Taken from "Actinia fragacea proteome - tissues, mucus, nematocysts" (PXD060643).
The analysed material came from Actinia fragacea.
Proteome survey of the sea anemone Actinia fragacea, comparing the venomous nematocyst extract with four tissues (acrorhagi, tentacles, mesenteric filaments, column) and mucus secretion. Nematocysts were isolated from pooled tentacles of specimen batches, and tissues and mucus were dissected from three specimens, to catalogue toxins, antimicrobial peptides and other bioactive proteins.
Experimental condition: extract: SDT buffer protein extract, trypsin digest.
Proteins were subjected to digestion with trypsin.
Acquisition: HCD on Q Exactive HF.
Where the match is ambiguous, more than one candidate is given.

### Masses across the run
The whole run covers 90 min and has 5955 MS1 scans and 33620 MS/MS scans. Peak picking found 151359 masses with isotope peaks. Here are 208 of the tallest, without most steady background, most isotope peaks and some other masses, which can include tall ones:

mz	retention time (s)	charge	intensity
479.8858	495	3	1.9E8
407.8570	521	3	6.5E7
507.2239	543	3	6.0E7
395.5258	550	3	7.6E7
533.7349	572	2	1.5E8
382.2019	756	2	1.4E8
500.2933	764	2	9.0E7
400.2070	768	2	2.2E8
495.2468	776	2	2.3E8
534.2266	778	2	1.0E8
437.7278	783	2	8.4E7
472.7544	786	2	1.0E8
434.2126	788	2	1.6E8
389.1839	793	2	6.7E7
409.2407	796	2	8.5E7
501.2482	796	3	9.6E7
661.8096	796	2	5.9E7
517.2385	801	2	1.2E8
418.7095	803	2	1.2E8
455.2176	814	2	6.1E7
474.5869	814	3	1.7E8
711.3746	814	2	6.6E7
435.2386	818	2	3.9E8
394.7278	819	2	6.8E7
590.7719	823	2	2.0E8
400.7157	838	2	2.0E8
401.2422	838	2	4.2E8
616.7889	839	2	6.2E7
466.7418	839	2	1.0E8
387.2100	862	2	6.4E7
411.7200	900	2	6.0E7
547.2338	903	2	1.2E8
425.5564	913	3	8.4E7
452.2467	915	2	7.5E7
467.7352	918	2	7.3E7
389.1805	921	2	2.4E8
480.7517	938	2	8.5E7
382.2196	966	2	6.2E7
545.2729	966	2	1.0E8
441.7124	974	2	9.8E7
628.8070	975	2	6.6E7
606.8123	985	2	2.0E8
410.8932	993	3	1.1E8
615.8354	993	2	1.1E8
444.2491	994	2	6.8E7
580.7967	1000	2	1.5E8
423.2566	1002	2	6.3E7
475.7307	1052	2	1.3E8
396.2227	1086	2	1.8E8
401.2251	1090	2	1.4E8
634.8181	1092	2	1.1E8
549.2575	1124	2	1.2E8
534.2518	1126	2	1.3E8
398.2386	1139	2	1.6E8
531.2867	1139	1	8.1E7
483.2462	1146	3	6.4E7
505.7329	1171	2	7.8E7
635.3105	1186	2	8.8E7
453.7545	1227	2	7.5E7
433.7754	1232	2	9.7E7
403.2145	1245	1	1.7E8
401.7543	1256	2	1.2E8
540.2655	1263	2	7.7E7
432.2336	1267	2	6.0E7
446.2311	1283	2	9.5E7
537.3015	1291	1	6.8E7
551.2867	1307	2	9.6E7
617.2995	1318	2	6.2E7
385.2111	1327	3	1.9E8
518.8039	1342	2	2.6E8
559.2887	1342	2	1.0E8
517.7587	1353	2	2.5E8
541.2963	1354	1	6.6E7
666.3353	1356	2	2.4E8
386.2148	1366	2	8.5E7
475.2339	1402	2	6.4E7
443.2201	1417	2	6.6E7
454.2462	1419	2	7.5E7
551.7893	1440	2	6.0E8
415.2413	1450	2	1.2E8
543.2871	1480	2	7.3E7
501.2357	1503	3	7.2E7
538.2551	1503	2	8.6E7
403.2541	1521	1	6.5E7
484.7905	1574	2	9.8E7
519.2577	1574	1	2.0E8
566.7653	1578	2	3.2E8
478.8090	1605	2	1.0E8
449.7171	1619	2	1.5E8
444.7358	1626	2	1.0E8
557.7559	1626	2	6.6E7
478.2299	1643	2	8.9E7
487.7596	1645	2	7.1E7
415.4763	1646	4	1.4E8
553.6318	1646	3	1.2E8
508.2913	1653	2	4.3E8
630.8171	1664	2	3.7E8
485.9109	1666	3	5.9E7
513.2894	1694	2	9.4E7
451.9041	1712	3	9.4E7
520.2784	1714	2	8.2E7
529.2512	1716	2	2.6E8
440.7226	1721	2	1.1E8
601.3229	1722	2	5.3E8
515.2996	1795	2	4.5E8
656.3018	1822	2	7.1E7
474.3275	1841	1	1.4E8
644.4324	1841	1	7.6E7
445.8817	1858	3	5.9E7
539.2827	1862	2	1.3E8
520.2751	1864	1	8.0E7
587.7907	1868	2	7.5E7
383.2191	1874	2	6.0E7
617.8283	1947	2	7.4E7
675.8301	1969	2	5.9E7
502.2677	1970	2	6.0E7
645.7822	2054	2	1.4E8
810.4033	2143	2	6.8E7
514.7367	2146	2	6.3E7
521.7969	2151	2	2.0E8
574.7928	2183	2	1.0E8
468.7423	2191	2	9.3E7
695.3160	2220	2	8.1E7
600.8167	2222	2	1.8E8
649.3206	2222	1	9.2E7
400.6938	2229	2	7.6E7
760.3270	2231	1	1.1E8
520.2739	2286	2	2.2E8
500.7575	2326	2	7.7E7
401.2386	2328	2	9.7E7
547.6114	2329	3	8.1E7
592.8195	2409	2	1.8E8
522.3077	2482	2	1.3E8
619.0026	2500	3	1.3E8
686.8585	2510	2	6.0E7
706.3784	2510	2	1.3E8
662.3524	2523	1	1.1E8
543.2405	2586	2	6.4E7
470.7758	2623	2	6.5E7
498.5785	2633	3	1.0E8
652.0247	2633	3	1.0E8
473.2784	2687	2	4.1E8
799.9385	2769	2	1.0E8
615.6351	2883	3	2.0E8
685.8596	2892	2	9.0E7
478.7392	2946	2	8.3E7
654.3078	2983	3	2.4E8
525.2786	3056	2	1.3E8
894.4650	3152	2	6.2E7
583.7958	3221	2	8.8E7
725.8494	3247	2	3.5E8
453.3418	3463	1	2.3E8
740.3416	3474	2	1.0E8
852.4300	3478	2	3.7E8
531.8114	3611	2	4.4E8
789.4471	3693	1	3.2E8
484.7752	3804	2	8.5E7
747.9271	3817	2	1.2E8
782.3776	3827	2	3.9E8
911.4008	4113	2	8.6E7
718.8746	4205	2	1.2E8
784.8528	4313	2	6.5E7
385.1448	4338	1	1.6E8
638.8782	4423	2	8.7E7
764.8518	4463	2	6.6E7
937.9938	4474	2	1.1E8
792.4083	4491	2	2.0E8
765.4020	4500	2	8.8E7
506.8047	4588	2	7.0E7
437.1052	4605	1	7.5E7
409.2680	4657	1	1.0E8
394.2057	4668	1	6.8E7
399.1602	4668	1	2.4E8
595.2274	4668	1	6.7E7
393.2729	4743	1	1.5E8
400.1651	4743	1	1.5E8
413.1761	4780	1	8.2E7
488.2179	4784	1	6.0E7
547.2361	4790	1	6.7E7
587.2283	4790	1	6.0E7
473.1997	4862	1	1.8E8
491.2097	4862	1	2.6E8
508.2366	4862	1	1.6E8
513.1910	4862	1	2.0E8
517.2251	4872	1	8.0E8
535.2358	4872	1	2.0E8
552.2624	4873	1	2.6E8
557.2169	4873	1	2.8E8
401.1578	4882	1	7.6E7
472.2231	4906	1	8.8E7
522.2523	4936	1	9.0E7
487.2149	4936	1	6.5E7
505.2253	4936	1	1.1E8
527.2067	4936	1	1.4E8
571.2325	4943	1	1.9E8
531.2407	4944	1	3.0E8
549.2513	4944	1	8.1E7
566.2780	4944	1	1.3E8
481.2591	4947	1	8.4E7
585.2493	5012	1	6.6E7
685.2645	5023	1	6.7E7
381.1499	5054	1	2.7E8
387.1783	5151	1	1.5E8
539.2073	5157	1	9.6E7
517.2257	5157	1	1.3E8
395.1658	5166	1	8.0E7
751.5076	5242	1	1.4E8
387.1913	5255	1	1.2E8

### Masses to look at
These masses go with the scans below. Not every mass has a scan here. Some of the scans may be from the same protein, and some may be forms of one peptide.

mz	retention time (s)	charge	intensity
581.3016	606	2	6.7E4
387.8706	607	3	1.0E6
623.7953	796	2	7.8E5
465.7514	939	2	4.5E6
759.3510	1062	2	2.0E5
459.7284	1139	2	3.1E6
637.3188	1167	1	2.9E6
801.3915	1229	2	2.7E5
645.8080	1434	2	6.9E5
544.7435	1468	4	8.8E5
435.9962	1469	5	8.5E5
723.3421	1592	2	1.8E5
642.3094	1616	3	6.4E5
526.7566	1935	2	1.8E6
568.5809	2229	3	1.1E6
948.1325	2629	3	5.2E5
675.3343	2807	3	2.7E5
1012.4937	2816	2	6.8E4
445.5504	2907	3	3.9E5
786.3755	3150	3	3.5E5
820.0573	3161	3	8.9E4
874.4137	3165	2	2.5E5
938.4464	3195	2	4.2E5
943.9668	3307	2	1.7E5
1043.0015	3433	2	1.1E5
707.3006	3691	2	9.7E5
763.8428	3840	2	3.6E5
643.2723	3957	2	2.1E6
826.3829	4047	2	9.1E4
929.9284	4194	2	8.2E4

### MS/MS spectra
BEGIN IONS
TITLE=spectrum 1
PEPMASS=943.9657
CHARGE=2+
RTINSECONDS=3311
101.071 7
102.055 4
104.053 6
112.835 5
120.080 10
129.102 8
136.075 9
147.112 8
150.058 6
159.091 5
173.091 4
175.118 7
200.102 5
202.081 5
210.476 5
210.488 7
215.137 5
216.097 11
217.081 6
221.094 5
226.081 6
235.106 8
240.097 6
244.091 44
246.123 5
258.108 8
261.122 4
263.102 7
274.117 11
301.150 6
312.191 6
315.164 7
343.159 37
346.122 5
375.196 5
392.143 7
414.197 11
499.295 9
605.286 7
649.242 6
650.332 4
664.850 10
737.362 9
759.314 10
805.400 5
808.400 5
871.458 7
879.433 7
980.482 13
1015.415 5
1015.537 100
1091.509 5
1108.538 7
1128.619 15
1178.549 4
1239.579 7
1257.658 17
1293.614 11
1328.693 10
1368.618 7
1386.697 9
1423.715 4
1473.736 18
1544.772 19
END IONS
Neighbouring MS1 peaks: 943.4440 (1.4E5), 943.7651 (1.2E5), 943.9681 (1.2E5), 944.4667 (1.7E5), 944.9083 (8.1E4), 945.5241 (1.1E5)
Best match: NEVASEEIPLSLTEAER 0.99
Source protein: Spectrin beta chain (LOC116290061, A0A6P8HCV3, Actinia tenebrosa)
Fragment annotation:
mz,ion
102.055,E immonium
175.118,y1
215.137,int(LT)
216.097,a2
217.081,int(SE)
226.081,b2-H2O
244.091,b2
315.164,a3
343.159,b3
346.122,int(SEE)
375.196,y3
414.197,b4
605.286,y5
759.314,b7
805.400,y7
1015.537,y9
1128.619,y10
1257.658,y11
1386.697,y12
1473.736,y13
1544.772,y14

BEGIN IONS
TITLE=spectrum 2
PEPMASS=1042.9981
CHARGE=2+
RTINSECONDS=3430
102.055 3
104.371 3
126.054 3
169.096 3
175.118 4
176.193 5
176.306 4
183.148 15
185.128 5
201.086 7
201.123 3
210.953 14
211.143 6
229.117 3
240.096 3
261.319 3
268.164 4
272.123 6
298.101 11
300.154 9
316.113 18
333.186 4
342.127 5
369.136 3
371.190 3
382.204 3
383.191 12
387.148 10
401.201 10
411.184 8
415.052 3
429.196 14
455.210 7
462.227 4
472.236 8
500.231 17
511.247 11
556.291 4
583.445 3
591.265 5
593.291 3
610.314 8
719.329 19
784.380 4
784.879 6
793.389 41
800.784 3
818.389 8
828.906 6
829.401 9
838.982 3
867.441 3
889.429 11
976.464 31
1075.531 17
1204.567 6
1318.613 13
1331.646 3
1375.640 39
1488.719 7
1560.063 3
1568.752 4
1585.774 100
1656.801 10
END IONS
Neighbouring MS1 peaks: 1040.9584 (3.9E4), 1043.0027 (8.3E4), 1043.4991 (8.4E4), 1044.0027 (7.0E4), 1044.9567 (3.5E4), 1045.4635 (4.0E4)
Best match: EADLAPIGNEVSAVQEEASR 0.90
Source protein: Spectrin beta chain (LOC116290061, A0A6P8HCV3, Actinia tenebrosa)
Fragment annotation:
mz,ion
102.055,a1
169.096,int(AP)
175.118,y1
183.148,int(PI-CO)
185.128,int(LA)
201.086,b2
201.123,int(DL-CO)
211.143,int(PI)
229.117,int(DL)
268.164,int(PIG)
298.101,b3-H2O
300.154,int(ADL)
316.113,b3
333.186,y3
369.136,int(QEE-H2O)
371.190,int(ADLA)
382.204,int(PIGN)
387.148,int(QEE)
401.201,a4
411.184,b4-H2O
429.196,b4
462.227,y4
472.236,a5
500.231,b5
511.247,int(PIGNE)
591.265,y5
610.314,int(PIGNEV)
719.329,y6
784.380,y15-H2O++
784.879,y15-NH3++
793.389,y15++
818.389,y7
828.906,y16++
829.401,y16++ iso1
889.429,y8
976.464,y9
1075.531,y10
1204.567,y11
1318.613,y12
1375.640,y13
1488.719,y14
1568.752,y15-NH3
1585.774,y15
1656.801,y16

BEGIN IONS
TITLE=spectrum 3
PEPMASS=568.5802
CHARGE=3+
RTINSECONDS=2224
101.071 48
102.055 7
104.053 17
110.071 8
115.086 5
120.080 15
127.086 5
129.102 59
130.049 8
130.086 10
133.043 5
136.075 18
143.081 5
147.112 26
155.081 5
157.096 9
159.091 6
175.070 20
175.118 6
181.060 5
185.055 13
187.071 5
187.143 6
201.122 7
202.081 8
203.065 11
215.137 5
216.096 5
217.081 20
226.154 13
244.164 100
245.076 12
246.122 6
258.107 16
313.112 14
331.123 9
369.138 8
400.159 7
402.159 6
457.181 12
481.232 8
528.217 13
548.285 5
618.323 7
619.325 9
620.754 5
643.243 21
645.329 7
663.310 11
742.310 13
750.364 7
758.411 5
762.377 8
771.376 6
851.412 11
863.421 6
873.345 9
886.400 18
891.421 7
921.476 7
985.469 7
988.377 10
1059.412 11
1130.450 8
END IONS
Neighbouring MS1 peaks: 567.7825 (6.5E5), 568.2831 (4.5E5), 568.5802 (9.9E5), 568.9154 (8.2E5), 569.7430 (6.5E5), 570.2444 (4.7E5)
Best match: DSQAADMVDAGHFDPK 0.99
Source protein: Spectrin beta chain (LOC116290061, A0A6P8HCV3, Actinia tenebrosa)
Fragment annotation:
mz,ion
101.071,Q immonium
104.053,M immonium
110.071,H immonium
120.080,F immonium
129.102,y1-H2O
130.086,y1-NH3
147.112,y1
175.070,a2
185.055,b2-H2O
203.065,b2
226.154,y2-H2O
244.164,y2
258.107,int(AAD)
313.112,b3-H2O
331.123,b3
400.159,int(HFD)
402.159,b4
457.181,int(GHFD)
771.376,y7
886.400,y8
985.469,y9

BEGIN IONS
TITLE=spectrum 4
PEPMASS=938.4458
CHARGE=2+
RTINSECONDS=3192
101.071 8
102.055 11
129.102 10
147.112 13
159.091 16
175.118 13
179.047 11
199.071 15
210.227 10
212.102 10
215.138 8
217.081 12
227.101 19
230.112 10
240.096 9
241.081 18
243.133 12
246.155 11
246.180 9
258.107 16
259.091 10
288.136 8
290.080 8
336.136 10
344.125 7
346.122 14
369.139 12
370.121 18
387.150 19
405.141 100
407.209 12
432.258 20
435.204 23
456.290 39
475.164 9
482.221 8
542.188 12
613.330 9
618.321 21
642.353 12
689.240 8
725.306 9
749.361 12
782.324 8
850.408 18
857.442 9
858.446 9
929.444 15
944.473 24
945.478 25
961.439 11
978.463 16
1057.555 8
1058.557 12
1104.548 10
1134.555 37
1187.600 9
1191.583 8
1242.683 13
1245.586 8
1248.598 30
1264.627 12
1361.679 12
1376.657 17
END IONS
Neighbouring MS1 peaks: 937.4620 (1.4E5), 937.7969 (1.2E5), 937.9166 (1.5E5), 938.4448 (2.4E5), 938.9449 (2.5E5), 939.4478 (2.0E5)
Best match: QEELNQGVQTMGEWVK 0.99
Source protein: Spectrin beta chain (LOC116290061, A0A6P8HCV3, Actinia tenebrosa)
Fragment annotation:
mz,ion
101.071,a1
102.055,E immonium
129.102,y1-H2O
147.112,y1
159.091,W immonium
230.112,a2
240.096,b2-H2O
241.081,b2-NH3
246.180,y2
258.107,b2
369.139,b3-H2O
370.121,b3-NH3
387.150,b3
432.258,y3
482.221,b4-H2O
618.321,y5
725.306,b6-NH3
749.361,y6
782.324,b7-NH3
850.408,y7
929.444,precursor-H2O++
961.439,y8-NH3
978.463,y8
1134.555,y10
1245.586,y11-NH3
1376.657,y12
Looks chimeric with: EITTALGSGSEVTLDEVR [z=2] - y1 175.118, b2 243.133, y10 1104.548, y11 1191.583, y12 1248.598, y13 1361.679

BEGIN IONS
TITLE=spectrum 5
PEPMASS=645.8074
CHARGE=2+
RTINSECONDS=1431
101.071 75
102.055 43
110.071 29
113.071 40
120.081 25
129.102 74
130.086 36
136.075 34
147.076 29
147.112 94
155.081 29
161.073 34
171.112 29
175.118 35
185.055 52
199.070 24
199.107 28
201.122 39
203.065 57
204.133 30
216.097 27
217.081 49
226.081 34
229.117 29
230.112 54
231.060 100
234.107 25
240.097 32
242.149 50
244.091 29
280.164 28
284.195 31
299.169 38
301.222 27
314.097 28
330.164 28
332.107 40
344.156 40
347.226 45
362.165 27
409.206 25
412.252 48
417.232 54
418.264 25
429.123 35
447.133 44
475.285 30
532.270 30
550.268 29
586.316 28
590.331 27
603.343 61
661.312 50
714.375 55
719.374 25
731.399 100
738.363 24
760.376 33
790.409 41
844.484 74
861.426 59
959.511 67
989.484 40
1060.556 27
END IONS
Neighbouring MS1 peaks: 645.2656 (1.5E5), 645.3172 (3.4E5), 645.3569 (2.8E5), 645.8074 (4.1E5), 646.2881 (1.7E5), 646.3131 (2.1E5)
Best match: DDTDLQQQSLK 0.99
Source protein: Spectrin beta chain (LOC116290061, A0A6P8HCV3, Actinia tenebrosa)
Fragment annotation:
mz,ion
101.071,Q immonium
129.102,y1-H2O
130.086,y1-NH3
147.112,y1
203.065,a2
231.060,b2
314.097,b3-H2O
330.164,int(TDL)
332.107,b3
344.156,int(QQS)
347.226,y3
429.123,b4-H2O
447.133,b4
475.285,y4
586.316,y5-NH3
603.343,y5
714.375,y6-NH3
731.399,y6
844.484,y7
959.511,y8
1060.556,y9

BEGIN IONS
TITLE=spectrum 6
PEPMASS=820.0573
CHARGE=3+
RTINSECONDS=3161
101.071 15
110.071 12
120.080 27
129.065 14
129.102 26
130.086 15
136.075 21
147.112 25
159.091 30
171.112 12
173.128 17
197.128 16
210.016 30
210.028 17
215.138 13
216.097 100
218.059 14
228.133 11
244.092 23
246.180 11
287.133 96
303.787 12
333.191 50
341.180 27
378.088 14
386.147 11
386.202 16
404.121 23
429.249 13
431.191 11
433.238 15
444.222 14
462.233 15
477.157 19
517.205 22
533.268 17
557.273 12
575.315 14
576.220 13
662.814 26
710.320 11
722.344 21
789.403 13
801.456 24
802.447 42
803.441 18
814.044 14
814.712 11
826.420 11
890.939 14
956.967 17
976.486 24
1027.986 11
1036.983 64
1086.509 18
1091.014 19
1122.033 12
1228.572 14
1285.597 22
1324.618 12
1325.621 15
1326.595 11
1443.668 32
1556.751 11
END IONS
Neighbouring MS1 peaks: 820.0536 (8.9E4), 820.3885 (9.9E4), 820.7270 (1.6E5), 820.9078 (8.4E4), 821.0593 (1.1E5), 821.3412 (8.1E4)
Best match: TNAVC[Carbamidomethyl]DQLIGTGHSDAATIAEWK 0.99
Source protein: Spectrin beta chain (LOC116290061, A0A6P8HCV3, Actinia tenebrosa)
Fragment annotation:
mz,ion
101.071,Q immonium
110.071,H immonium
129.102,y1-H2O
130.086,y1-NH3
147.112,y1
159.091,W immonium
171.112,int(AV)
197.128,int(TI-H2O)
215.138,int(TI)
216.097,b2
244.092,int(DQ)
287.133,b3
333.191,y2
386.202,b4
404.121,int(C[Carbamidomethyl]DQ)
444.222,y3-H2O
462.233,y3
517.205,int(C[Carbamidomethyl]DQL)
533.268,y4
722.344,y14++
814.044,precursor-H2O+++
826.420,y16-H2O++
890.939,y17-NH3++
956.967,y18++
1027.986,y19-H2O++
1036.983,y19++
1086.509,y20++
1122.033,y21++
1228.572,y11
1285.597,y12
1443.668,y14
1556.751,y15

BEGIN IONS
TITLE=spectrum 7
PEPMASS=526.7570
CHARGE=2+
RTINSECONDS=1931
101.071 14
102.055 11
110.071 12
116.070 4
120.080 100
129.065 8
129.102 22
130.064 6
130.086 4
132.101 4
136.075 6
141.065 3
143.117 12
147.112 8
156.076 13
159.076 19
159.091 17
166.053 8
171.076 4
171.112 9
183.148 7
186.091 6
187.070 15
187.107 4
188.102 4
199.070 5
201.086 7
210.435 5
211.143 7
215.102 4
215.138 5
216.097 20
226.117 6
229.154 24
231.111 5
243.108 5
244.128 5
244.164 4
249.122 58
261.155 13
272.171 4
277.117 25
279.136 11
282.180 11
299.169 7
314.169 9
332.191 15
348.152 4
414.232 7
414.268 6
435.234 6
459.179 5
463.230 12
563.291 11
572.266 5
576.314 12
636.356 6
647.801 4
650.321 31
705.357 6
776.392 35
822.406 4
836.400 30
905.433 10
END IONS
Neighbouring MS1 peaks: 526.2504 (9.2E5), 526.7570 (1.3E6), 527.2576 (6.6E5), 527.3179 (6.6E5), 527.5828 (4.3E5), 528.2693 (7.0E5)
Best match: FEAELMANK 0.99
Source protein: Spectrin beta chain (LOC116290061, A0A6P8HCV3, Actinia tenebrosa)
Fragment annotation:
mz,ion
102.055,E immonium
120.080,F immonium
129.102,y1-H2O
130.086,y1-NH3
147.112,y1
201.086,int(EA)
244.128,y2-NH3
249.122,a2
261.155,y2
277.117,b2
314.169,int(AEL)
332.191,y3
348.152,b3
463.230,y4
572.266,b5-H2O
576.314,y5
705.357,y6
776.392,y7
905.433,y8

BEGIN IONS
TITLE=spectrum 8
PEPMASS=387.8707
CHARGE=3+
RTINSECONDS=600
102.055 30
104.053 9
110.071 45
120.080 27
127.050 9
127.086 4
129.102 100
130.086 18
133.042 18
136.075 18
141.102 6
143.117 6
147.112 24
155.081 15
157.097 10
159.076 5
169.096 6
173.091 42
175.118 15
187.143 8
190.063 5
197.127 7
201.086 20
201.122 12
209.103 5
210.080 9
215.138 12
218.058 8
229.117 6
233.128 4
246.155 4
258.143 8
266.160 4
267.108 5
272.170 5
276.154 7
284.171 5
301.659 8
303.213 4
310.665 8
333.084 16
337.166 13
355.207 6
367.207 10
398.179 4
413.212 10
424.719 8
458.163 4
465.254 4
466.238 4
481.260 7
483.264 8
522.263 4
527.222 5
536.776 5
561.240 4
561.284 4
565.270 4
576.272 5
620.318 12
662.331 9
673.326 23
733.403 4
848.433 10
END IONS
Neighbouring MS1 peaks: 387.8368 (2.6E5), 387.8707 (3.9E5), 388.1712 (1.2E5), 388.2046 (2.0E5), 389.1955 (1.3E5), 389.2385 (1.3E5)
Best match: AEIDIHQAHK 0.99
Source protein: Spectrin beta chain (LOC116290061, A0A6P8HCV3, Actinia tenebrosa)
Fragment annotation:
mz,ion
102.055,E immonium
110.071,H immonium
129.102,y1-H2O
130.086,y1-NH3
147.112,y1
173.091,a2
201.086,b2
266.160,y2-H2O
284.171,y2
310.665,y5++
355.207,y3
367.207,y6++
424.719,y7++
465.254,y4-H2O
466.238,y4-NH3
481.260,y8++
483.264,y4
536.776,y9-H2O++
620.318,y5
733.403,y6
848.433,y7

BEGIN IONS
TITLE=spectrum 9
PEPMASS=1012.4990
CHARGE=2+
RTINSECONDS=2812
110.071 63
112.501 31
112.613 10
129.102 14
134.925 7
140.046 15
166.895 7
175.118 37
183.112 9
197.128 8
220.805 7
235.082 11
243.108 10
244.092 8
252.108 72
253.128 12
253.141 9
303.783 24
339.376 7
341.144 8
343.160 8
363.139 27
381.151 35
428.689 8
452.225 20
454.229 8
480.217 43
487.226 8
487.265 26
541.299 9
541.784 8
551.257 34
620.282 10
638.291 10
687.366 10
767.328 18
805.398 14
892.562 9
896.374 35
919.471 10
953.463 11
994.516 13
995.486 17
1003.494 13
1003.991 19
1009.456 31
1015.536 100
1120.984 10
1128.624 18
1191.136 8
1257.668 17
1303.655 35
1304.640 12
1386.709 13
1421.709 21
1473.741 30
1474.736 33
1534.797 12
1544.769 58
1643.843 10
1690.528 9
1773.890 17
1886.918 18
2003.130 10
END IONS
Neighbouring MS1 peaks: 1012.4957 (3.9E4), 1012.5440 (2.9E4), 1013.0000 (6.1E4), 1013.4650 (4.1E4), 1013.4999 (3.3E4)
Against scan 1, the neutral mass is about 137.07 Da heavier. Recurring here: that scan's y1, y7, y9, y10, y11, y12, y13 and y14. Moved by the same mass: scan 1's b2 to 381.151 (b3 here), b3 to 480.217 (b4 here), b4 to 551.257 (b5 here), b7 to 896.374 (b8 here).
Best match: HNEVASEEIPLSLTEAER 0.99
Source protein: Spectrin beta chain (LOC116290061, A0A6P8HCV3, Actinia tenebrosa)
Fragment annotation:
mz,ion
110.071,H immonium
175.118,y1
235.082,b2-NH3
244.092,int(NE)
252.108,b2
343.160,int(NEV)
363.139,b3-H2O
381.151,b3
452.225,a4
480.217,b4
551.257,b5
620.282,b6-H2O
638.291,b6
767.328,b7
805.398,y7
896.374,b8
1003.494,precursor-H2O++
1003.991,precursor-NH3++
1009.456,b9
1015.536,y9
1128.624,y10
1257.668,y11
1386.709,y12
1473.741,y13
1474.736,y13 iso1
1544.769,y14
1643.843,y15
1886.918,y17

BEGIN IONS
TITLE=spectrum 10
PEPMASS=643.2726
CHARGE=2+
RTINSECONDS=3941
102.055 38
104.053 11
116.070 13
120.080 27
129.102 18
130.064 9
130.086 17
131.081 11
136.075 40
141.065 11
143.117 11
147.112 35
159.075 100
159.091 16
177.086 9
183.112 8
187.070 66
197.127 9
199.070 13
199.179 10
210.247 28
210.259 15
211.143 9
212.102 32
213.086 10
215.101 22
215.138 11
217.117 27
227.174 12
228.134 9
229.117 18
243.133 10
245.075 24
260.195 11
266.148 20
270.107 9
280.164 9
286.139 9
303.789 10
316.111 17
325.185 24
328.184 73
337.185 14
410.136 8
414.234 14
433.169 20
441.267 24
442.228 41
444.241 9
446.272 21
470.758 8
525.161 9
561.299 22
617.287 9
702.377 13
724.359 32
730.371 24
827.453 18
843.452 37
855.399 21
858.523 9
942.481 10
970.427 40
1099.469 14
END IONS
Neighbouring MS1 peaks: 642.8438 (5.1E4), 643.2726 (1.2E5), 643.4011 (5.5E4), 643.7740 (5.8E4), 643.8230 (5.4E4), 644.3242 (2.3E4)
Best match: DAEDMYDWLK 0.99
Source protein: Spectrin beta chain (LOC116290061, A0A6P8HCV3, Actinia tenebrosa)
Fragment annotation:
mz,ion
102.055,E immonium
104.053,M immonium
129.102,y1-H2O
130.086,y1-NH3
136.075,Y immonium
147.112,y1
159.075,a2
159.091,W immonium
187.070,b2
260.195,y2
316.111,b3
410.136,int(DMY)
446.272,y3
525.161,int(DMYD)
561.299,y4
724.359,y5
855.399,y6
970.427,y7
1099.469,y8

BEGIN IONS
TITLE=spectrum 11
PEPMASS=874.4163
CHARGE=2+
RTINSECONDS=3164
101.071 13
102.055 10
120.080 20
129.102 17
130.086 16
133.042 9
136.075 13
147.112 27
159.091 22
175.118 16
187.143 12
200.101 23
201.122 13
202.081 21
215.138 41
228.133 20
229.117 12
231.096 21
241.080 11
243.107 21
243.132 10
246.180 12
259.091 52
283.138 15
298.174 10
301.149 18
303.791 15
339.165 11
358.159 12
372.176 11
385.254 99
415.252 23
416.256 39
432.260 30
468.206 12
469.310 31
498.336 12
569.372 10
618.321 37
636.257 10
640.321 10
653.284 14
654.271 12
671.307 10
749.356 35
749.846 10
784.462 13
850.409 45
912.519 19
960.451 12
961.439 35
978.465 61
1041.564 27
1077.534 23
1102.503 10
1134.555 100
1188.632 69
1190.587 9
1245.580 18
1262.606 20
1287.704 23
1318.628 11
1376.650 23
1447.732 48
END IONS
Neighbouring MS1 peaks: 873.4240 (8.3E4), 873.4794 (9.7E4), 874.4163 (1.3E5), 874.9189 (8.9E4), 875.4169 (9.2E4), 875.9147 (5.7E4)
Compared with scan 4, the neutral mass is about 128.06 Da lighter. The peaks in common include scan 4's y2, y3, y5, y6, y7, y8, y10 and y12. Shifted by that mass: that scan's b3 to 259.091 (b2 here).
Best match: EELNQGVQTMGEWVK 0.99
Source protein: Spectrin beta chain (LOC116290061, A0A6P8HCV3, Actinia tenebrosa)
Fragment annotation:
mz,ion
101.071,Q immonium
102.055,a1
129.102,y1-H2O
130.086,y1-NH3
147.112,y1
159.091,W immonium
215.138,int(EL-CO)
228.133,int(LN)
231.096,a2
241.080,b2-H2O
243.107,int(NQ)
243.132,int(EL)
246.180,y2
259.091,b2
372.176,b3
432.260,y3
468.206,b4-H2O
618.321,y5
653.284,b6-H2O
654.271,b6-NH3
749.356,y6
850.409,y7
960.451,y8-H2O
961.439,y8-NH3
978.465,y8
1077.534,y9
1134.555,y10
1245.580,y11-NH3
1262.606,y11
1376.650,y12

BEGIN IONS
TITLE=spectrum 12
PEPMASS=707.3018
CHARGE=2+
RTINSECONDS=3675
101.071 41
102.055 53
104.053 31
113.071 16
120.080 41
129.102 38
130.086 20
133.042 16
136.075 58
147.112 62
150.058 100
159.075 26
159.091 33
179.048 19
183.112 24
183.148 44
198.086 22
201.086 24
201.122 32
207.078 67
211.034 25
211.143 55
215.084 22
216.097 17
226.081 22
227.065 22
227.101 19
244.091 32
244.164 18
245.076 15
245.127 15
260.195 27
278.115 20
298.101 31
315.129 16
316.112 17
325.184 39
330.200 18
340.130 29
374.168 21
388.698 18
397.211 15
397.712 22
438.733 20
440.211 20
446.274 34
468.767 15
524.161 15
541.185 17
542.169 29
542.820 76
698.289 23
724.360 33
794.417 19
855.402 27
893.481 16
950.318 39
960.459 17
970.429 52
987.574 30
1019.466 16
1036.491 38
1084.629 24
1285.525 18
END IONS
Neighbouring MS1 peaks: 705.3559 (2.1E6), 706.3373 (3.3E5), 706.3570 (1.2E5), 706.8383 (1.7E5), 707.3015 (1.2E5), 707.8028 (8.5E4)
Relative to scan 10, this peptide measures about 128.06 Da heavier. The peaks in common include that scan's y1, y2, y3, y5, y6 and y7. Shifted by that mass: that scan's b2 to 315.129 (b3 here).
Best match: QDAEDMYDWLK 0.99
Source protein: Spectrin beta chain (LOC116290061, A0A6P8HCV3, Actinia tenebrosa)
Fragment annotation:
mz,ion
101.071,a1
102.055,E immonium
104.053,M immonium
129.102,y1-H2O
130.086,y1-NH3
136.075,Y immonium
147.112,y1
159.091,W immonium
216.097,a2
226.081,b2-H2O
227.065,b2-NH3
244.091,b2
260.195,y2
298.101,b3-NH3
315.129,b3
316.112,int(DAE)
446.274,y3
541.185,b5-H2O
542.169,b5-NH3
698.289,precursor-H2O++
724.360,y5
855.402,y6
950.318,b8-H2O
970.429,y7
1285.525,y10

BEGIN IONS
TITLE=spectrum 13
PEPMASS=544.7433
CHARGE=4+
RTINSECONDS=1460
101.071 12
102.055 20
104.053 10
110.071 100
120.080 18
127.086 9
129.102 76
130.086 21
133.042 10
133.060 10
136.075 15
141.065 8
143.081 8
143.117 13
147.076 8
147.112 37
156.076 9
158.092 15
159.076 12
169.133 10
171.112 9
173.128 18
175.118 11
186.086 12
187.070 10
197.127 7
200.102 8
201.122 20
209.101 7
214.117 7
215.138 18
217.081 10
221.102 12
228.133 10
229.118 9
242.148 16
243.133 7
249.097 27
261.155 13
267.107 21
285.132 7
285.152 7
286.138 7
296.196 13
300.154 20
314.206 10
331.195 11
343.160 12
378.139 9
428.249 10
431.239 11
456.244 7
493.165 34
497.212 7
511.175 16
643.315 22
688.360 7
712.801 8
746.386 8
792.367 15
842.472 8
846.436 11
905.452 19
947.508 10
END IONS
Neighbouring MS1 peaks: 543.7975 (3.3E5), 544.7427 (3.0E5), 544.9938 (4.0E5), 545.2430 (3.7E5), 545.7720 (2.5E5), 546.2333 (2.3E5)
Best match: EHEDIKDDVDAHEPDFHK 0.90
Source protein: Spectrin beta chain (LOC116290061, A0A6P8HCV3, Actinia tenebrosa)
Fragment annotation:
mz,ion
102.055,a1
110.071,H immonium
120.080,F immonium
129.102,y1-H2O
130.086,y1-NH3
147.112,y1
249.097,b2-H2O
267.107,b2
286.138,int(VDA)
378.139,b3-H2O
431.239,y3
493.165,b4-H2O
497.212,int(PDFH)
511.175,b4
643.315,y5
712.801,y12++

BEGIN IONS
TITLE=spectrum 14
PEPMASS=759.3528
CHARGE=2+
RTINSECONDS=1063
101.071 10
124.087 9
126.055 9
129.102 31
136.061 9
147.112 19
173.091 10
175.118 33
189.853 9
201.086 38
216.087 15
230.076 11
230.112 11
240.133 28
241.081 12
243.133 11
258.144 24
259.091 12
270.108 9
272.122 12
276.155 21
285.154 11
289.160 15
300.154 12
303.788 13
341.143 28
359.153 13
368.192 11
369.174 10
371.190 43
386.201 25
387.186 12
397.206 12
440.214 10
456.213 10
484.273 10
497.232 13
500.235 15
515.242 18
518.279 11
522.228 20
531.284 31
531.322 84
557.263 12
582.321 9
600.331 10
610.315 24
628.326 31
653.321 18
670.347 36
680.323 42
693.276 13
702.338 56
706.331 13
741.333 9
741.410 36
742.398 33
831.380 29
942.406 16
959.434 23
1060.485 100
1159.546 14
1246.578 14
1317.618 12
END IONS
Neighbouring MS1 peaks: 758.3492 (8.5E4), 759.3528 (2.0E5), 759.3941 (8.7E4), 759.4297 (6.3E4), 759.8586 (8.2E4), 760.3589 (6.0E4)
Best match: AEASVTQEPTAEER 0.99
Source protein: Spectrin beta chain (LOC116290061, A0A6P8HCV3, Actinia tenebrosa)
Fragment annotation:
mz,ion
101.071,Q immonium
173.091,a2
175.118,y1
201.086,b2
240.133,int(ASV-H2O)
258.144,int(ASV)
272.122,b3
341.143,b4-H2O
359.153,b4
387.186,int(EASV)
440.214,b5-H2O
522.228,y9-NH3++
702.338,y6
831.380,y7
942.406,y8-NH3
959.434,y8
1060.485,y9
1159.546,y10
1246.578,y11
1317.618,y12

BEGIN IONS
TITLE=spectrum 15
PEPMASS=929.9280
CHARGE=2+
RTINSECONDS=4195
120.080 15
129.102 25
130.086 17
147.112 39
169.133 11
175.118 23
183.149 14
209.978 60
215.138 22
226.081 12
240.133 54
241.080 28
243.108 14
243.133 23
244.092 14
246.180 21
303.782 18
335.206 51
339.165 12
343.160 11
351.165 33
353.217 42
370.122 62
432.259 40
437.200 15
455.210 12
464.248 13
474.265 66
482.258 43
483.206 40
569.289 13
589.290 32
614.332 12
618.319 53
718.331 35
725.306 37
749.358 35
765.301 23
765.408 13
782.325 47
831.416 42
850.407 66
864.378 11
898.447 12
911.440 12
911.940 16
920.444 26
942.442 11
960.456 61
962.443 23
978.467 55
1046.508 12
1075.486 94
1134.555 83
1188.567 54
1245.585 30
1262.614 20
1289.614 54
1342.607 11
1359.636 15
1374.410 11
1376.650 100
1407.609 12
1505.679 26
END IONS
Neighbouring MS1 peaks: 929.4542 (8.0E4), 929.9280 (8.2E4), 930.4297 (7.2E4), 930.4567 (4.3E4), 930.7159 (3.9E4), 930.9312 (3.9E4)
Compared with scan 4, the neutral mass is about 17.04 Da lighter. Recurring here: that scan's y2, y3, y5, y6, y7, y8, y10 and y12. Moved by the same mass: that scan's b3 to 370.122.
Best match: [Gln->pyro-Glu]-QEELNQGVQTMGEWVK 0.99
Source protein: Spectrin beta chain (LOC116290061, A0A6P8HCV3, Actinia tenebrosa)
Fragment annotation:
mz,ion
129.102,y1-H2O
130.086,y1-NH3
147.112,y1
215.138,int(EL-CO)
241.080,b2
243.108,int(NQ)
243.133,int(EL)
246.180,y2
370.122,b3
432.259,y3
455.210,a4
483.206,b4
618.319,y5
725.306,b6
749.358,y6
765.301,b7-NH3
782.325,b7
850.407,y7
960.456,y8-H2O
978.467,y8
1134.555,y10
1245.585,y11-NH3
1262.614,y11
1359.636,y12-NH3
1376.650,y12

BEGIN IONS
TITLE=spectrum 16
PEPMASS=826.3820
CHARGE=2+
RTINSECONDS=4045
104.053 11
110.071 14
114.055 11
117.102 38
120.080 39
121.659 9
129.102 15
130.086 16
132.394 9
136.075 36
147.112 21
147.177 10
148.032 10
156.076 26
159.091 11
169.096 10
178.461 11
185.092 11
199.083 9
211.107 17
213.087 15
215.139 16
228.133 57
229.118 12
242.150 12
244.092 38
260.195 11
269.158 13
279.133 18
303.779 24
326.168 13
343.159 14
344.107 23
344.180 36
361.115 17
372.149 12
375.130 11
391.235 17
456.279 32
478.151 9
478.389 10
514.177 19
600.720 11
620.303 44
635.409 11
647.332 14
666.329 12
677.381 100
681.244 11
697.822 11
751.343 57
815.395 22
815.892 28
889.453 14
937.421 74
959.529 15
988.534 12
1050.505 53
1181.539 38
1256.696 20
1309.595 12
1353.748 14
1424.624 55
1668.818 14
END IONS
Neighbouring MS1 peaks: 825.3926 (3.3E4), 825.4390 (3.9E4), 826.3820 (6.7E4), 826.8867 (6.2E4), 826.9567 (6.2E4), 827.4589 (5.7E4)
Best match: VQDQMLWMNDMLK 0.99
Source protein: Spectrin beta chain (LOC116290061, A0A6P8HCV3, Actinia tenebrosa)
Fragment annotation:
mz,ion
104.053,M immonium
129.102,y1-H2O
130.086,y1-NH3
147.112,y1
159.091,W immonium
211.107,b2-NH3
228.133,b2
260.195,y2
343.159,b3
361.115,int(MND)
372.149,int(QDQ)
375.130,int(DQM)
391.235,y3
620.303,y5
751.343,y6
937.421,y7
1050.505,y8
1181.539,y9
1309.595,y10
1424.624,y11

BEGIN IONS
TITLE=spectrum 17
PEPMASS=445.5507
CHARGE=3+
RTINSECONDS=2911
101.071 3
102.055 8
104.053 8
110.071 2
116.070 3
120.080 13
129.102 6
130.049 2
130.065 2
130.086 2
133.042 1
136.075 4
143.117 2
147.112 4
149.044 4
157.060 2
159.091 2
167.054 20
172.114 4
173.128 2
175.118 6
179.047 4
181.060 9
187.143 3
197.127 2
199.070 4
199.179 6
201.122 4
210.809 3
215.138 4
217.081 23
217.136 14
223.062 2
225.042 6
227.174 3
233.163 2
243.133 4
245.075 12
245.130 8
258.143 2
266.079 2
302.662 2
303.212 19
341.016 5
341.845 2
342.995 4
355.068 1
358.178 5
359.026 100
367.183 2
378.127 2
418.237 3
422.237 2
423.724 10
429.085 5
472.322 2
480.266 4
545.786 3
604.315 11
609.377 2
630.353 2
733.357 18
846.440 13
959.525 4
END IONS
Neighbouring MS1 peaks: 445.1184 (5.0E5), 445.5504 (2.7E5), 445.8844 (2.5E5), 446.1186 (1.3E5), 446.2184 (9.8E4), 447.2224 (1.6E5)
Best match: DEMLLEWDKR 0.99
Source protein: Spectrin beta chain (LOC116290061, A0A6P8HCV3, Actinia tenebrosa)
Fragment annotation:
mz,ion
102.055,E immonium
104.053,M immonium
159.091,W immonium
175.118,y1
217.081,a2
245.075,b2
302.662,y4++
303.212,y2
358.178,y5-H2O++
367.183,y5++
418.237,y3
423.724,y6++
480.266,y7++
545.786,y8++
604.315,y4
733.357,y5
846.440,y6
959.525,y7

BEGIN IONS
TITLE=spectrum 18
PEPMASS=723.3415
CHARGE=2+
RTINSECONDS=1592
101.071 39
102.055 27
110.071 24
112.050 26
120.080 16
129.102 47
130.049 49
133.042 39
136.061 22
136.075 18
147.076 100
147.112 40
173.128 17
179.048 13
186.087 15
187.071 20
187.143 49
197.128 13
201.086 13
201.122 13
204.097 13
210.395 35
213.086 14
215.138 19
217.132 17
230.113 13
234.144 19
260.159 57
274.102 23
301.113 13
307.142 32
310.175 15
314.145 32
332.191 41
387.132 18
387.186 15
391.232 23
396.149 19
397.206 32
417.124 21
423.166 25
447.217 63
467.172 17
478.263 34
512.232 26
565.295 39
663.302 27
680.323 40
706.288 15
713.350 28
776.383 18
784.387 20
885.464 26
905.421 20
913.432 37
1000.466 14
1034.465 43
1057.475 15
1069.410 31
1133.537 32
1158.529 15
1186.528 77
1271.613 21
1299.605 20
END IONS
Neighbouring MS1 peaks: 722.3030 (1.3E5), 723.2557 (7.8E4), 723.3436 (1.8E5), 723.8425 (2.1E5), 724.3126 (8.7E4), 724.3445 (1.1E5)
Best match: QRDEALAESGELQ 0.99
Source protein: Spectrin beta chain (LOC116290061, A0A6P8HCV3, Actinia tenebrosa)
Fragment annotation:
mz,ion
101.071,a1
102.055,E immonium
130.049,y1-NH3
147.076,y1
260.159,y2
274.102,int(ESG)
387.186,int(SGEL)
713.350,b6
784.387,b7
913.432,b8
1000.466,b9
1057.475,b10
1158.529,a11
1186.528,b11
1271.613,a12
1299.605,b12

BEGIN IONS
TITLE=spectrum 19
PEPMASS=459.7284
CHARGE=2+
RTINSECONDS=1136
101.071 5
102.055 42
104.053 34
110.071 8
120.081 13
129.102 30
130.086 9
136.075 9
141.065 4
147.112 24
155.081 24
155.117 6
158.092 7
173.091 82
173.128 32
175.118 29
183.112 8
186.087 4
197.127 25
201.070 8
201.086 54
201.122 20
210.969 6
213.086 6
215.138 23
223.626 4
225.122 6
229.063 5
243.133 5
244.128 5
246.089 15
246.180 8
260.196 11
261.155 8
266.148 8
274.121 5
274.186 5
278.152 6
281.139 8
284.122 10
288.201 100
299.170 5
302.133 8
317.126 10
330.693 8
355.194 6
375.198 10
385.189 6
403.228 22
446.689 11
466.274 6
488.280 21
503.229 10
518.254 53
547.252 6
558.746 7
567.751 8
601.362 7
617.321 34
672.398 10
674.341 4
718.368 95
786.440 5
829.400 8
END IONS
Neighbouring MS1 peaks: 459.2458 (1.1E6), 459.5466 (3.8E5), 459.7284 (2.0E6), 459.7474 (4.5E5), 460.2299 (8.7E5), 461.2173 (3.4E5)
Best match: AETVDDLR 0.99
Source protein: Spectrin beta chain (LOC116290061, A0A6P8HCV3, Actinia tenebrosa)
Fragment annotation:
mz,ion
102.055,E immonium
158.092,y1-NH3
173.091,a2
173.128,int(TV-CO)
175.118,y1
183.112,int(TV-H2O)
201.086,b2
201.122,int(TV)
284.122,b3-H2O
288.201,y2
302.133,b3
403.228,y3
518.254,y4
617.321,y5
718.368,y6
829.400,y7-H2O

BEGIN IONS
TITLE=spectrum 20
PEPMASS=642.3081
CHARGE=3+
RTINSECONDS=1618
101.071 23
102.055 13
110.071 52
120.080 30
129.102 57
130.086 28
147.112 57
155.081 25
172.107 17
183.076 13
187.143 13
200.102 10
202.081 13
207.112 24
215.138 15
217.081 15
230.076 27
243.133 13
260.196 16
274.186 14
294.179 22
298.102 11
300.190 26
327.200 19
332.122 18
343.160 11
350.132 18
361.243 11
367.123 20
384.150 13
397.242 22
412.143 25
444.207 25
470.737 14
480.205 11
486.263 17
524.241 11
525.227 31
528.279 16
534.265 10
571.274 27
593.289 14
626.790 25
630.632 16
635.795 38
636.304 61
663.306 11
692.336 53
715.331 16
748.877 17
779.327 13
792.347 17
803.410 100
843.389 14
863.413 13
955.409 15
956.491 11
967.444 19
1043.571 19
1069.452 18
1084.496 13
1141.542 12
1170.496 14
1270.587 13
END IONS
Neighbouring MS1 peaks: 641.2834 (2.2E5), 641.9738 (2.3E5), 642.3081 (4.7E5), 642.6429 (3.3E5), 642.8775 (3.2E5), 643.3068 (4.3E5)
Best match: QADNLIESNHPESETIK 0.99
Source protein: Spectrin beta chain (LOC116290061, A0A6P8HCV3, Actinia tenebrosa)
Fragment annotation:
mz,ion
101.071,a1
102.055,E immonium
110.071,H immonium
129.102,y1-H2O
130.086,y1-NH3
147.112,y1
172.107,a2
183.076,b2-NH3
187.143,int(TI-CO)
200.102,b2
202.081,int(SN)
215.138,int(TI)
217.081,int(ES)
230.076,int(DN)
243.133,int(IE)
260.196,y2
298.102,b3-NH3
343.160,int(DNL)
361.243,y3
412.143,b4-NH3
444.207,int(IESN)
470.737,y8++
524.241,b5-H2O
525.227,b5-NH3
571.274,y10++
626.790,y11-H2O++
635.795,y11++
636.304,precursor-H2O+++
692.336,y12++
748.877,y13++
803.410,y7
863.413,y15++
967.444,b9-H2O
1141.542,y10
1270.587,y11

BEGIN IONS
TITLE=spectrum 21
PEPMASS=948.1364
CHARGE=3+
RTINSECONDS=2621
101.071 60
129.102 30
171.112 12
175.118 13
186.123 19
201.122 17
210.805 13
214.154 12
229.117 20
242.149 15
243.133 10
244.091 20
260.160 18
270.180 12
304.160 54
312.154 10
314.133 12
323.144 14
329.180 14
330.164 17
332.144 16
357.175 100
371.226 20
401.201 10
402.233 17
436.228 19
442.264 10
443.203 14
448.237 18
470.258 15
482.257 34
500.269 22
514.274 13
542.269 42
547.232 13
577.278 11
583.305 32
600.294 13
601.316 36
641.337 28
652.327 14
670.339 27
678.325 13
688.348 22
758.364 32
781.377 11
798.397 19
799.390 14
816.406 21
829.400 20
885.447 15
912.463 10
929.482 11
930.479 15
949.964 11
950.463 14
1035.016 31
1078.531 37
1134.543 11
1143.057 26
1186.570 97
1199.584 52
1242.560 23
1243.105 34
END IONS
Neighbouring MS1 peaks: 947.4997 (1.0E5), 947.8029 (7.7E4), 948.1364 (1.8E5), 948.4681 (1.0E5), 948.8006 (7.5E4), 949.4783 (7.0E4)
Best match: LDQISESGLEIAQ[Deamidated]EKPESKPEIDER at M+1 0.90
Source protein: Spectrin beta chain (LOC116290061, A0A6P8HCV3, Actinia tenebrosa)
Fragment annotation:
mz,ion
101.071,Q immonium
171.112,int(GL)
175.118,y1
201.122,a2
214.154,int(QI-CO)
229.117,b2
242.149,int(QI)
243.133,int(LE)
244.091,int(DQ)
304.160,y2
312.154,int(ISE-H2O)
314.133,int(PES)
329.180,a3
330.164,int(ISE)
357.175,b3
442.264,a4
470.258,b4
600.294,y10++
758.364,y6
885.447,y15++
949.964,y16++
950.463,y16++ iso1
1035.016,y18++
1078.531,y19++
1134.543,y20-NH3++
1143.057,y20++
1186.570,y21++
1199.584,y10
1243.105,y22++

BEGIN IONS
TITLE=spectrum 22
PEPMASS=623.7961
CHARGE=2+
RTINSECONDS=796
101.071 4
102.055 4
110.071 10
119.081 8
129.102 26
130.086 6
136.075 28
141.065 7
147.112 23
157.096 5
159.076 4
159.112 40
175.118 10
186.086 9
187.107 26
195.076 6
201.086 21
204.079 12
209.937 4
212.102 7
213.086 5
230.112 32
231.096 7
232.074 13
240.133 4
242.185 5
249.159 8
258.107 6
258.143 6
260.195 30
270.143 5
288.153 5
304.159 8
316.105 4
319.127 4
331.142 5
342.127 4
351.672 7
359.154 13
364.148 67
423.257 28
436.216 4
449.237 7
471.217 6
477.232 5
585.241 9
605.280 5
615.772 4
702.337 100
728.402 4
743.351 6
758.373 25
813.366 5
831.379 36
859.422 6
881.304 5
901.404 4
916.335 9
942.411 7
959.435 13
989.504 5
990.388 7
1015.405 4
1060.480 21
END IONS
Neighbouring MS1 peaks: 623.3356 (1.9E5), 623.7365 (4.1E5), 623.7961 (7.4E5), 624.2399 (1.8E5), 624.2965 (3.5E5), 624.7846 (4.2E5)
Compared with scan 14, the neutral mass is about 271.11 Da lighter. The peaks in common include that scan's y1, y6, y7, y8 and y9.
Best match: SVTQEPTAEER 0.99
Source protein: Spectrin beta chain (LOC116290061, A0A6P8HCV3, Actinia tenebrosa)
Fragment annotation:
mz,ion
101.071,Q immonium
102.055,E immonium
159.112,a2
175.118,y1
187.107,b2
270.143,b3-H2O
288.153,b3
304.159,y2
351.672,y6++
359.154,int(TQE)
471.217,y8-H2O++
605.280,y5
702.337,y6
743.351,b7
813.366,y7-H2O
831.379,y7
942.411,y8-NH3
959.435,y8
1060.480,y9

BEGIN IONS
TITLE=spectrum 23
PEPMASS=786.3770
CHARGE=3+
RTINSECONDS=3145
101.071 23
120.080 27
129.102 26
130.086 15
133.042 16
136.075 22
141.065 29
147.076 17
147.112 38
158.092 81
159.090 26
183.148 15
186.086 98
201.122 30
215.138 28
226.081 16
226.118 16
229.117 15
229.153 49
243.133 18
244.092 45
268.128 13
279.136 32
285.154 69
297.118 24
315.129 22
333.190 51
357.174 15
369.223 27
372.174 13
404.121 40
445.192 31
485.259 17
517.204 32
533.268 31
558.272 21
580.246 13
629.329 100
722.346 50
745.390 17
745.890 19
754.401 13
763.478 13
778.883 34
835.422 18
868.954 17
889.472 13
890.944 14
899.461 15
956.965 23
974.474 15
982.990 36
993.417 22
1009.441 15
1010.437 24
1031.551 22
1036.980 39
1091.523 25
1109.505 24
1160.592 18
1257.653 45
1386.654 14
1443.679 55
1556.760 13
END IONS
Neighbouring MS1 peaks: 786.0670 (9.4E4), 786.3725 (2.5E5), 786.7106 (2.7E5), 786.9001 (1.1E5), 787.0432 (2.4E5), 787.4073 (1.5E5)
Relative to scan 6, the neutral mass is about 101.04 Da lighter. Shared peaks include scan 6's y1, y2, y4, y14, y14++, y15, y18++ and y19++. Shifted by that mass: scan 6's b3 to 186.086 (b2 here), b4 to 285.154 (b3 here).
Best match: NAVC[Carbamidomethyl]DQLIGTGHSDAATIAEWK 0.99
Source protein: Spectrin beta chain (LOC116290061, A0A6P8HCV3, Actinia tenebrosa)
Fragment annotation:
mz,ion
101.071,Q immonium
129.102,y1-H2O
130.086,y1-NH3
133.042,C(cam) immonium
147.112,y1
158.092,a2
159.090,W immonium
186.086,b2
215.138,int(TI)
244.092,int(DQ)
268.128,b3-NH3
285.154,b3
333.190,y2
357.174,int(DQL)
404.121,int(C[Carbamidomethyl]DQ)
517.204,int(C[Carbamidomethyl]DQL)
533.268,y4
629.329,y5-NH3
722.346,y14++
778.883,y15++
835.422,y16++
889.472,y8
890.944,y17-NH3++
899.461,y17++
956.965,y18++
1036.980,y19++
1091.523,y10
1386.654,y13
1443.679,y14
1556.760,y15

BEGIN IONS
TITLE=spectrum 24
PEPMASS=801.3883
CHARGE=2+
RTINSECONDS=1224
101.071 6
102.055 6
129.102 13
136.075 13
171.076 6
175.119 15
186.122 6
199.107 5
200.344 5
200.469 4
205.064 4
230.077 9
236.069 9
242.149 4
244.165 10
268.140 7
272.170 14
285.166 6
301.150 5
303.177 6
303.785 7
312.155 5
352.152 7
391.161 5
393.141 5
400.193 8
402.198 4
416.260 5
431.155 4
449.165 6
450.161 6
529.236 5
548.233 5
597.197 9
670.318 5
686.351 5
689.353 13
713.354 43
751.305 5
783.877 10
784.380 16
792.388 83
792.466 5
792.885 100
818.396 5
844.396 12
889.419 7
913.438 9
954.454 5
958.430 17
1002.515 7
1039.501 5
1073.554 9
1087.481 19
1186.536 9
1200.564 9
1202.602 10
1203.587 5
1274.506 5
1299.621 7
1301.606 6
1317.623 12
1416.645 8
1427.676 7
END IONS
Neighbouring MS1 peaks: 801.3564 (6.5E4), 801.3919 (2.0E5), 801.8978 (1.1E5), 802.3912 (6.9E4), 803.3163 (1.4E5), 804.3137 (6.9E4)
Compared with scan 18, the neutral mass is about 156.09 Da heavier. Shared peaks include that scan's b6, b7, b8, b11 and b12. Shifted by that mass: scan 18's y1 to 303.177 (y2 here), y2 to 416.260 (y3 here).
Best match: QRDEALAESGELQR 0.90
Source protein: Spectrin beta chain (LOC116290061, A0A6P8HCV3, Actinia tenebrosa)
Fragment annotation:
mz,ion
101.071,a1
102.055,E immonium
175.119,y1
242.149,int(LQ)
268.140,b2-NH3
285.166,b2
303.177,y2
400.193,b3
416.260,y3
529.236,b4
689.353,y6
713.354,b6
784.380,b7
792.388,precursor-H2O++
792.885,precursor-NH3++
818.396,y7
913.438,b8
1002.515,y9
1073.554,y10
1186.536,b11
1202.602,y11
1299.621,b12
1317.623,y12
1427.676,b13

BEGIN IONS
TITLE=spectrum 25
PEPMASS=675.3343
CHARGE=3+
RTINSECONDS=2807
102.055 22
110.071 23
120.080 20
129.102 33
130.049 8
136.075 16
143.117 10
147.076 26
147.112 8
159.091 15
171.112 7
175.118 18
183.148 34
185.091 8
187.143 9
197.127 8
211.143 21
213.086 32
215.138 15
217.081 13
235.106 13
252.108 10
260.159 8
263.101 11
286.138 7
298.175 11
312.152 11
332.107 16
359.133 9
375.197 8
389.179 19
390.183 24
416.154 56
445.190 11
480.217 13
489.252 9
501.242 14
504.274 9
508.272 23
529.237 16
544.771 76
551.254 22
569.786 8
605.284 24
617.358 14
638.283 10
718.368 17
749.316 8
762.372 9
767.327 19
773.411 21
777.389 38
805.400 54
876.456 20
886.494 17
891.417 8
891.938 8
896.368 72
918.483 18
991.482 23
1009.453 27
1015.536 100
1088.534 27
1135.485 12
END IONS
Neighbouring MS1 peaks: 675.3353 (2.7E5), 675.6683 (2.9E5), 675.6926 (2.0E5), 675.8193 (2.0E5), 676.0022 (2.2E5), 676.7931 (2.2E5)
Same neutral mass as scan 9, at another charge and at about the same time. Shared peaks include scan 9's b5, b6, b7, b8, b9, y1, y7 and y9.
Best match: HNEVASEEIPLSLTEAER 0.99
Source protein: Spectrin beta chain (LOC116290061, A0A6P8HCV3, Actinia tenebrosa)
Fragment annotation:
mz,ion
102.055,E immonium
110.071,H immonium
175.118,y1
252.108,b2
298.175,int(PLS)
375.197,y3
480.217,b4
508.272,y9++
551.254,b5
605.284,y5
638.283,b6
718.368,y6
749.316,b7-H2O
767.327,b7
805.400,y7
896.368,b8
918.483,y8
1009.453,b9
1015.536,y9

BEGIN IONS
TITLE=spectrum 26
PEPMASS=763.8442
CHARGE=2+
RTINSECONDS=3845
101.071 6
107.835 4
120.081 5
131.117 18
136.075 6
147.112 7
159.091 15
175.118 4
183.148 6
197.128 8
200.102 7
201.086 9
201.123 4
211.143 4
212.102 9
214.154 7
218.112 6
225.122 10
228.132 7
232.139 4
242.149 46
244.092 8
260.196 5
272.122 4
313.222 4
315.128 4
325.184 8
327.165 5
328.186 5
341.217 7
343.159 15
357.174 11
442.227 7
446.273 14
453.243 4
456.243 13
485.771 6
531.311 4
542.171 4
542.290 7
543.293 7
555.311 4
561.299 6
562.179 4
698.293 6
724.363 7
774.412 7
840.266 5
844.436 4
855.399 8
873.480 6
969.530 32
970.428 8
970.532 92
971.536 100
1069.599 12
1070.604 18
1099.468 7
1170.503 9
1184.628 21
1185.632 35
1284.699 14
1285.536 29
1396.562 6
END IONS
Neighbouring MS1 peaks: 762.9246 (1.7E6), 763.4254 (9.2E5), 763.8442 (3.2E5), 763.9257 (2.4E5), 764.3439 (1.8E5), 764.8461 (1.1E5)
Relative to scan 12, this peptide measures about 113.08 Da heavier. Shared peaks include scan 12's y1, y2, y3, y5, y6, y7 and y10. Moved by the same mass: that scan's b2 to 357.174 (b3 here).
Best match: IQDAEDMYDWLK 0.99
Source protein: Spectrin beta chain (LOC116290061, A0A6P8HCV3, Actinia tenebrosa)
Fragment annotation:
mz,ion
101.071,Q immonium
136.075,Y immonium
147.112,y1
159.091,W immonium
214.154,a2
225.122,b2-NH3
242.149,b2
260.196,y2
315.128,int(QDA)
357.174,b3
446.273,y3
543.293,y4-H2O
561.299,y4
698.293,y11-H2O++
724.363,y5
855.399,y6
970.428,y7
1099.468,y8
1170.503,y9
1285.536,y10
1396.562,y11-NH3

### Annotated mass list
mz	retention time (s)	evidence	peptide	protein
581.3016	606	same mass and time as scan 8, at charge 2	AEIDIHQAHK	Spectrin beta chain (A0A6P8HCV3)
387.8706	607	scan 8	AEIDIHQAHK	Spectrin beta chain (A0A6P8HCV3)
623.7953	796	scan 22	SVTQEPTAEER	Spectrin beta chain (A0A6P8HCV3)
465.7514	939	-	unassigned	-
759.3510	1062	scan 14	AEASVTQEPTAEER	Spectrin beta chain (A0A6P8HCV3)
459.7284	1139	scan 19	AETVDDLR	Spectrin beta chain (A0A6P8HCV3)
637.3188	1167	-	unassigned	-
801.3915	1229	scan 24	QRDEALAESGELQR	Spectrin beta chain (A0A6P8HCV3)
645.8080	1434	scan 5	DDTDLQQQSLK	Spectrin beta chain (A0A6P8HCV3)
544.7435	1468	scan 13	EHEDIKDDVDAHEPDFHK	Spectrin beta chain (A0A6P8HCV3)
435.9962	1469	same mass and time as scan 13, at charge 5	EHEDIKDDVDAHEPDFHK	Spectrin beta chain (A0A6P8HCV3)
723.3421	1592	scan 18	QRDEALAESGELQ	Spectrin beta chain (A0A6P8HCV3)
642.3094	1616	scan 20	QADNLIESNHPESETIK	Spectrin beta chain (A0A6P8HCV3)
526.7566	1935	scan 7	FEAELMANK	Spectrin beta chain (A0A6P8HCV3)
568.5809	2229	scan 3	DSQAADMVDAGHFDPK	Spectrin beta chain (A0A6P8HCV3)
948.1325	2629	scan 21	LDQISESGLEIAQ[Deamidated]EKPESKPEIDER at M+1	Spectrin beta chain (A0A6P8HCV3)
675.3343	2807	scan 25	HNEVASEEIPLSLTEAER	Spectrin beta chain (A0A6P8HCV3)
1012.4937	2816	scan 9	HNEVASEEIPLSLTEAER	Spectrin beta chain (A0A6P8HCV3)
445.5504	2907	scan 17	DEMLLEWDKR	Spectrin beta chain (A0A6P8HCV3)
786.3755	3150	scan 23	NAVC[Carbamidomethyl]DQLIGTGHSDAATIAEWK	Spectrin beta chain (A0A6P8HCV3)
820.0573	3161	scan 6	TNAVC[Carbamidomethyl]DQLIGTGHSDAATIAEWK	Spectrin beta chain (A0A6P8HCV3)
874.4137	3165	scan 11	EELNQGVQTMGEWVK	Spectrin beta chain (A0A6P8HCV3)
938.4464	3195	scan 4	QEELNQGVQTMGEWVK	Spectrin beta chain (A0A6P8HCV3)
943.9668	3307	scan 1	NEVASEEIPLSLTEAER	Spectrin beta chain (A0A6P8HCV3)
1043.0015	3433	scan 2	EADLAPIGNEVSAVQEEASR	Spectrin beta chain (A0A6P8HCV3)
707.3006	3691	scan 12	QDAEDMYDWLK	Spectrin beta chain (A0A6P8HCV3)
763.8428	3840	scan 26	IQDAEDMYDWLK	Spectrin beta chain (A0A6P8HCV3)
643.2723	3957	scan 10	DAEDMYDWLK	Spectrin beta chain (A0A6P8HCV3)
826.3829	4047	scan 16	VQDQMLWMNDMLK	Spectrin beta chain (A0A6P8HCV3)
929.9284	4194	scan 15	[Gln->pyro-Glu]-QEELNQGVQTMGEWVK	Spectrin beta chain (A0A6P8HCV3)

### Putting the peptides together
- Scans 1, 2, 3, 4, 5, 6, 7, 8, 9, 10, 11, 12, 13, 14, 15, 16, 17, 18, 19, 20, 21, 22, 23, 24, 25 and 26: 24 peptides of Spectrin beta chain (LOC116290061, A0A6P8HCV3, Actinia tenebrosa). These scans cover residues 1098-1111, 1127-1144, 1148-1165, 1176-1186, 1326-1337, 1364-1372, 1375-1399, 1427-1442, 1485-1500, 1578-1587, 1690-1697, 1699-1715, 1803-1825, 1895-1914, 1965-1977, 2045-2054 and 2202-2215 of its 2363 residues.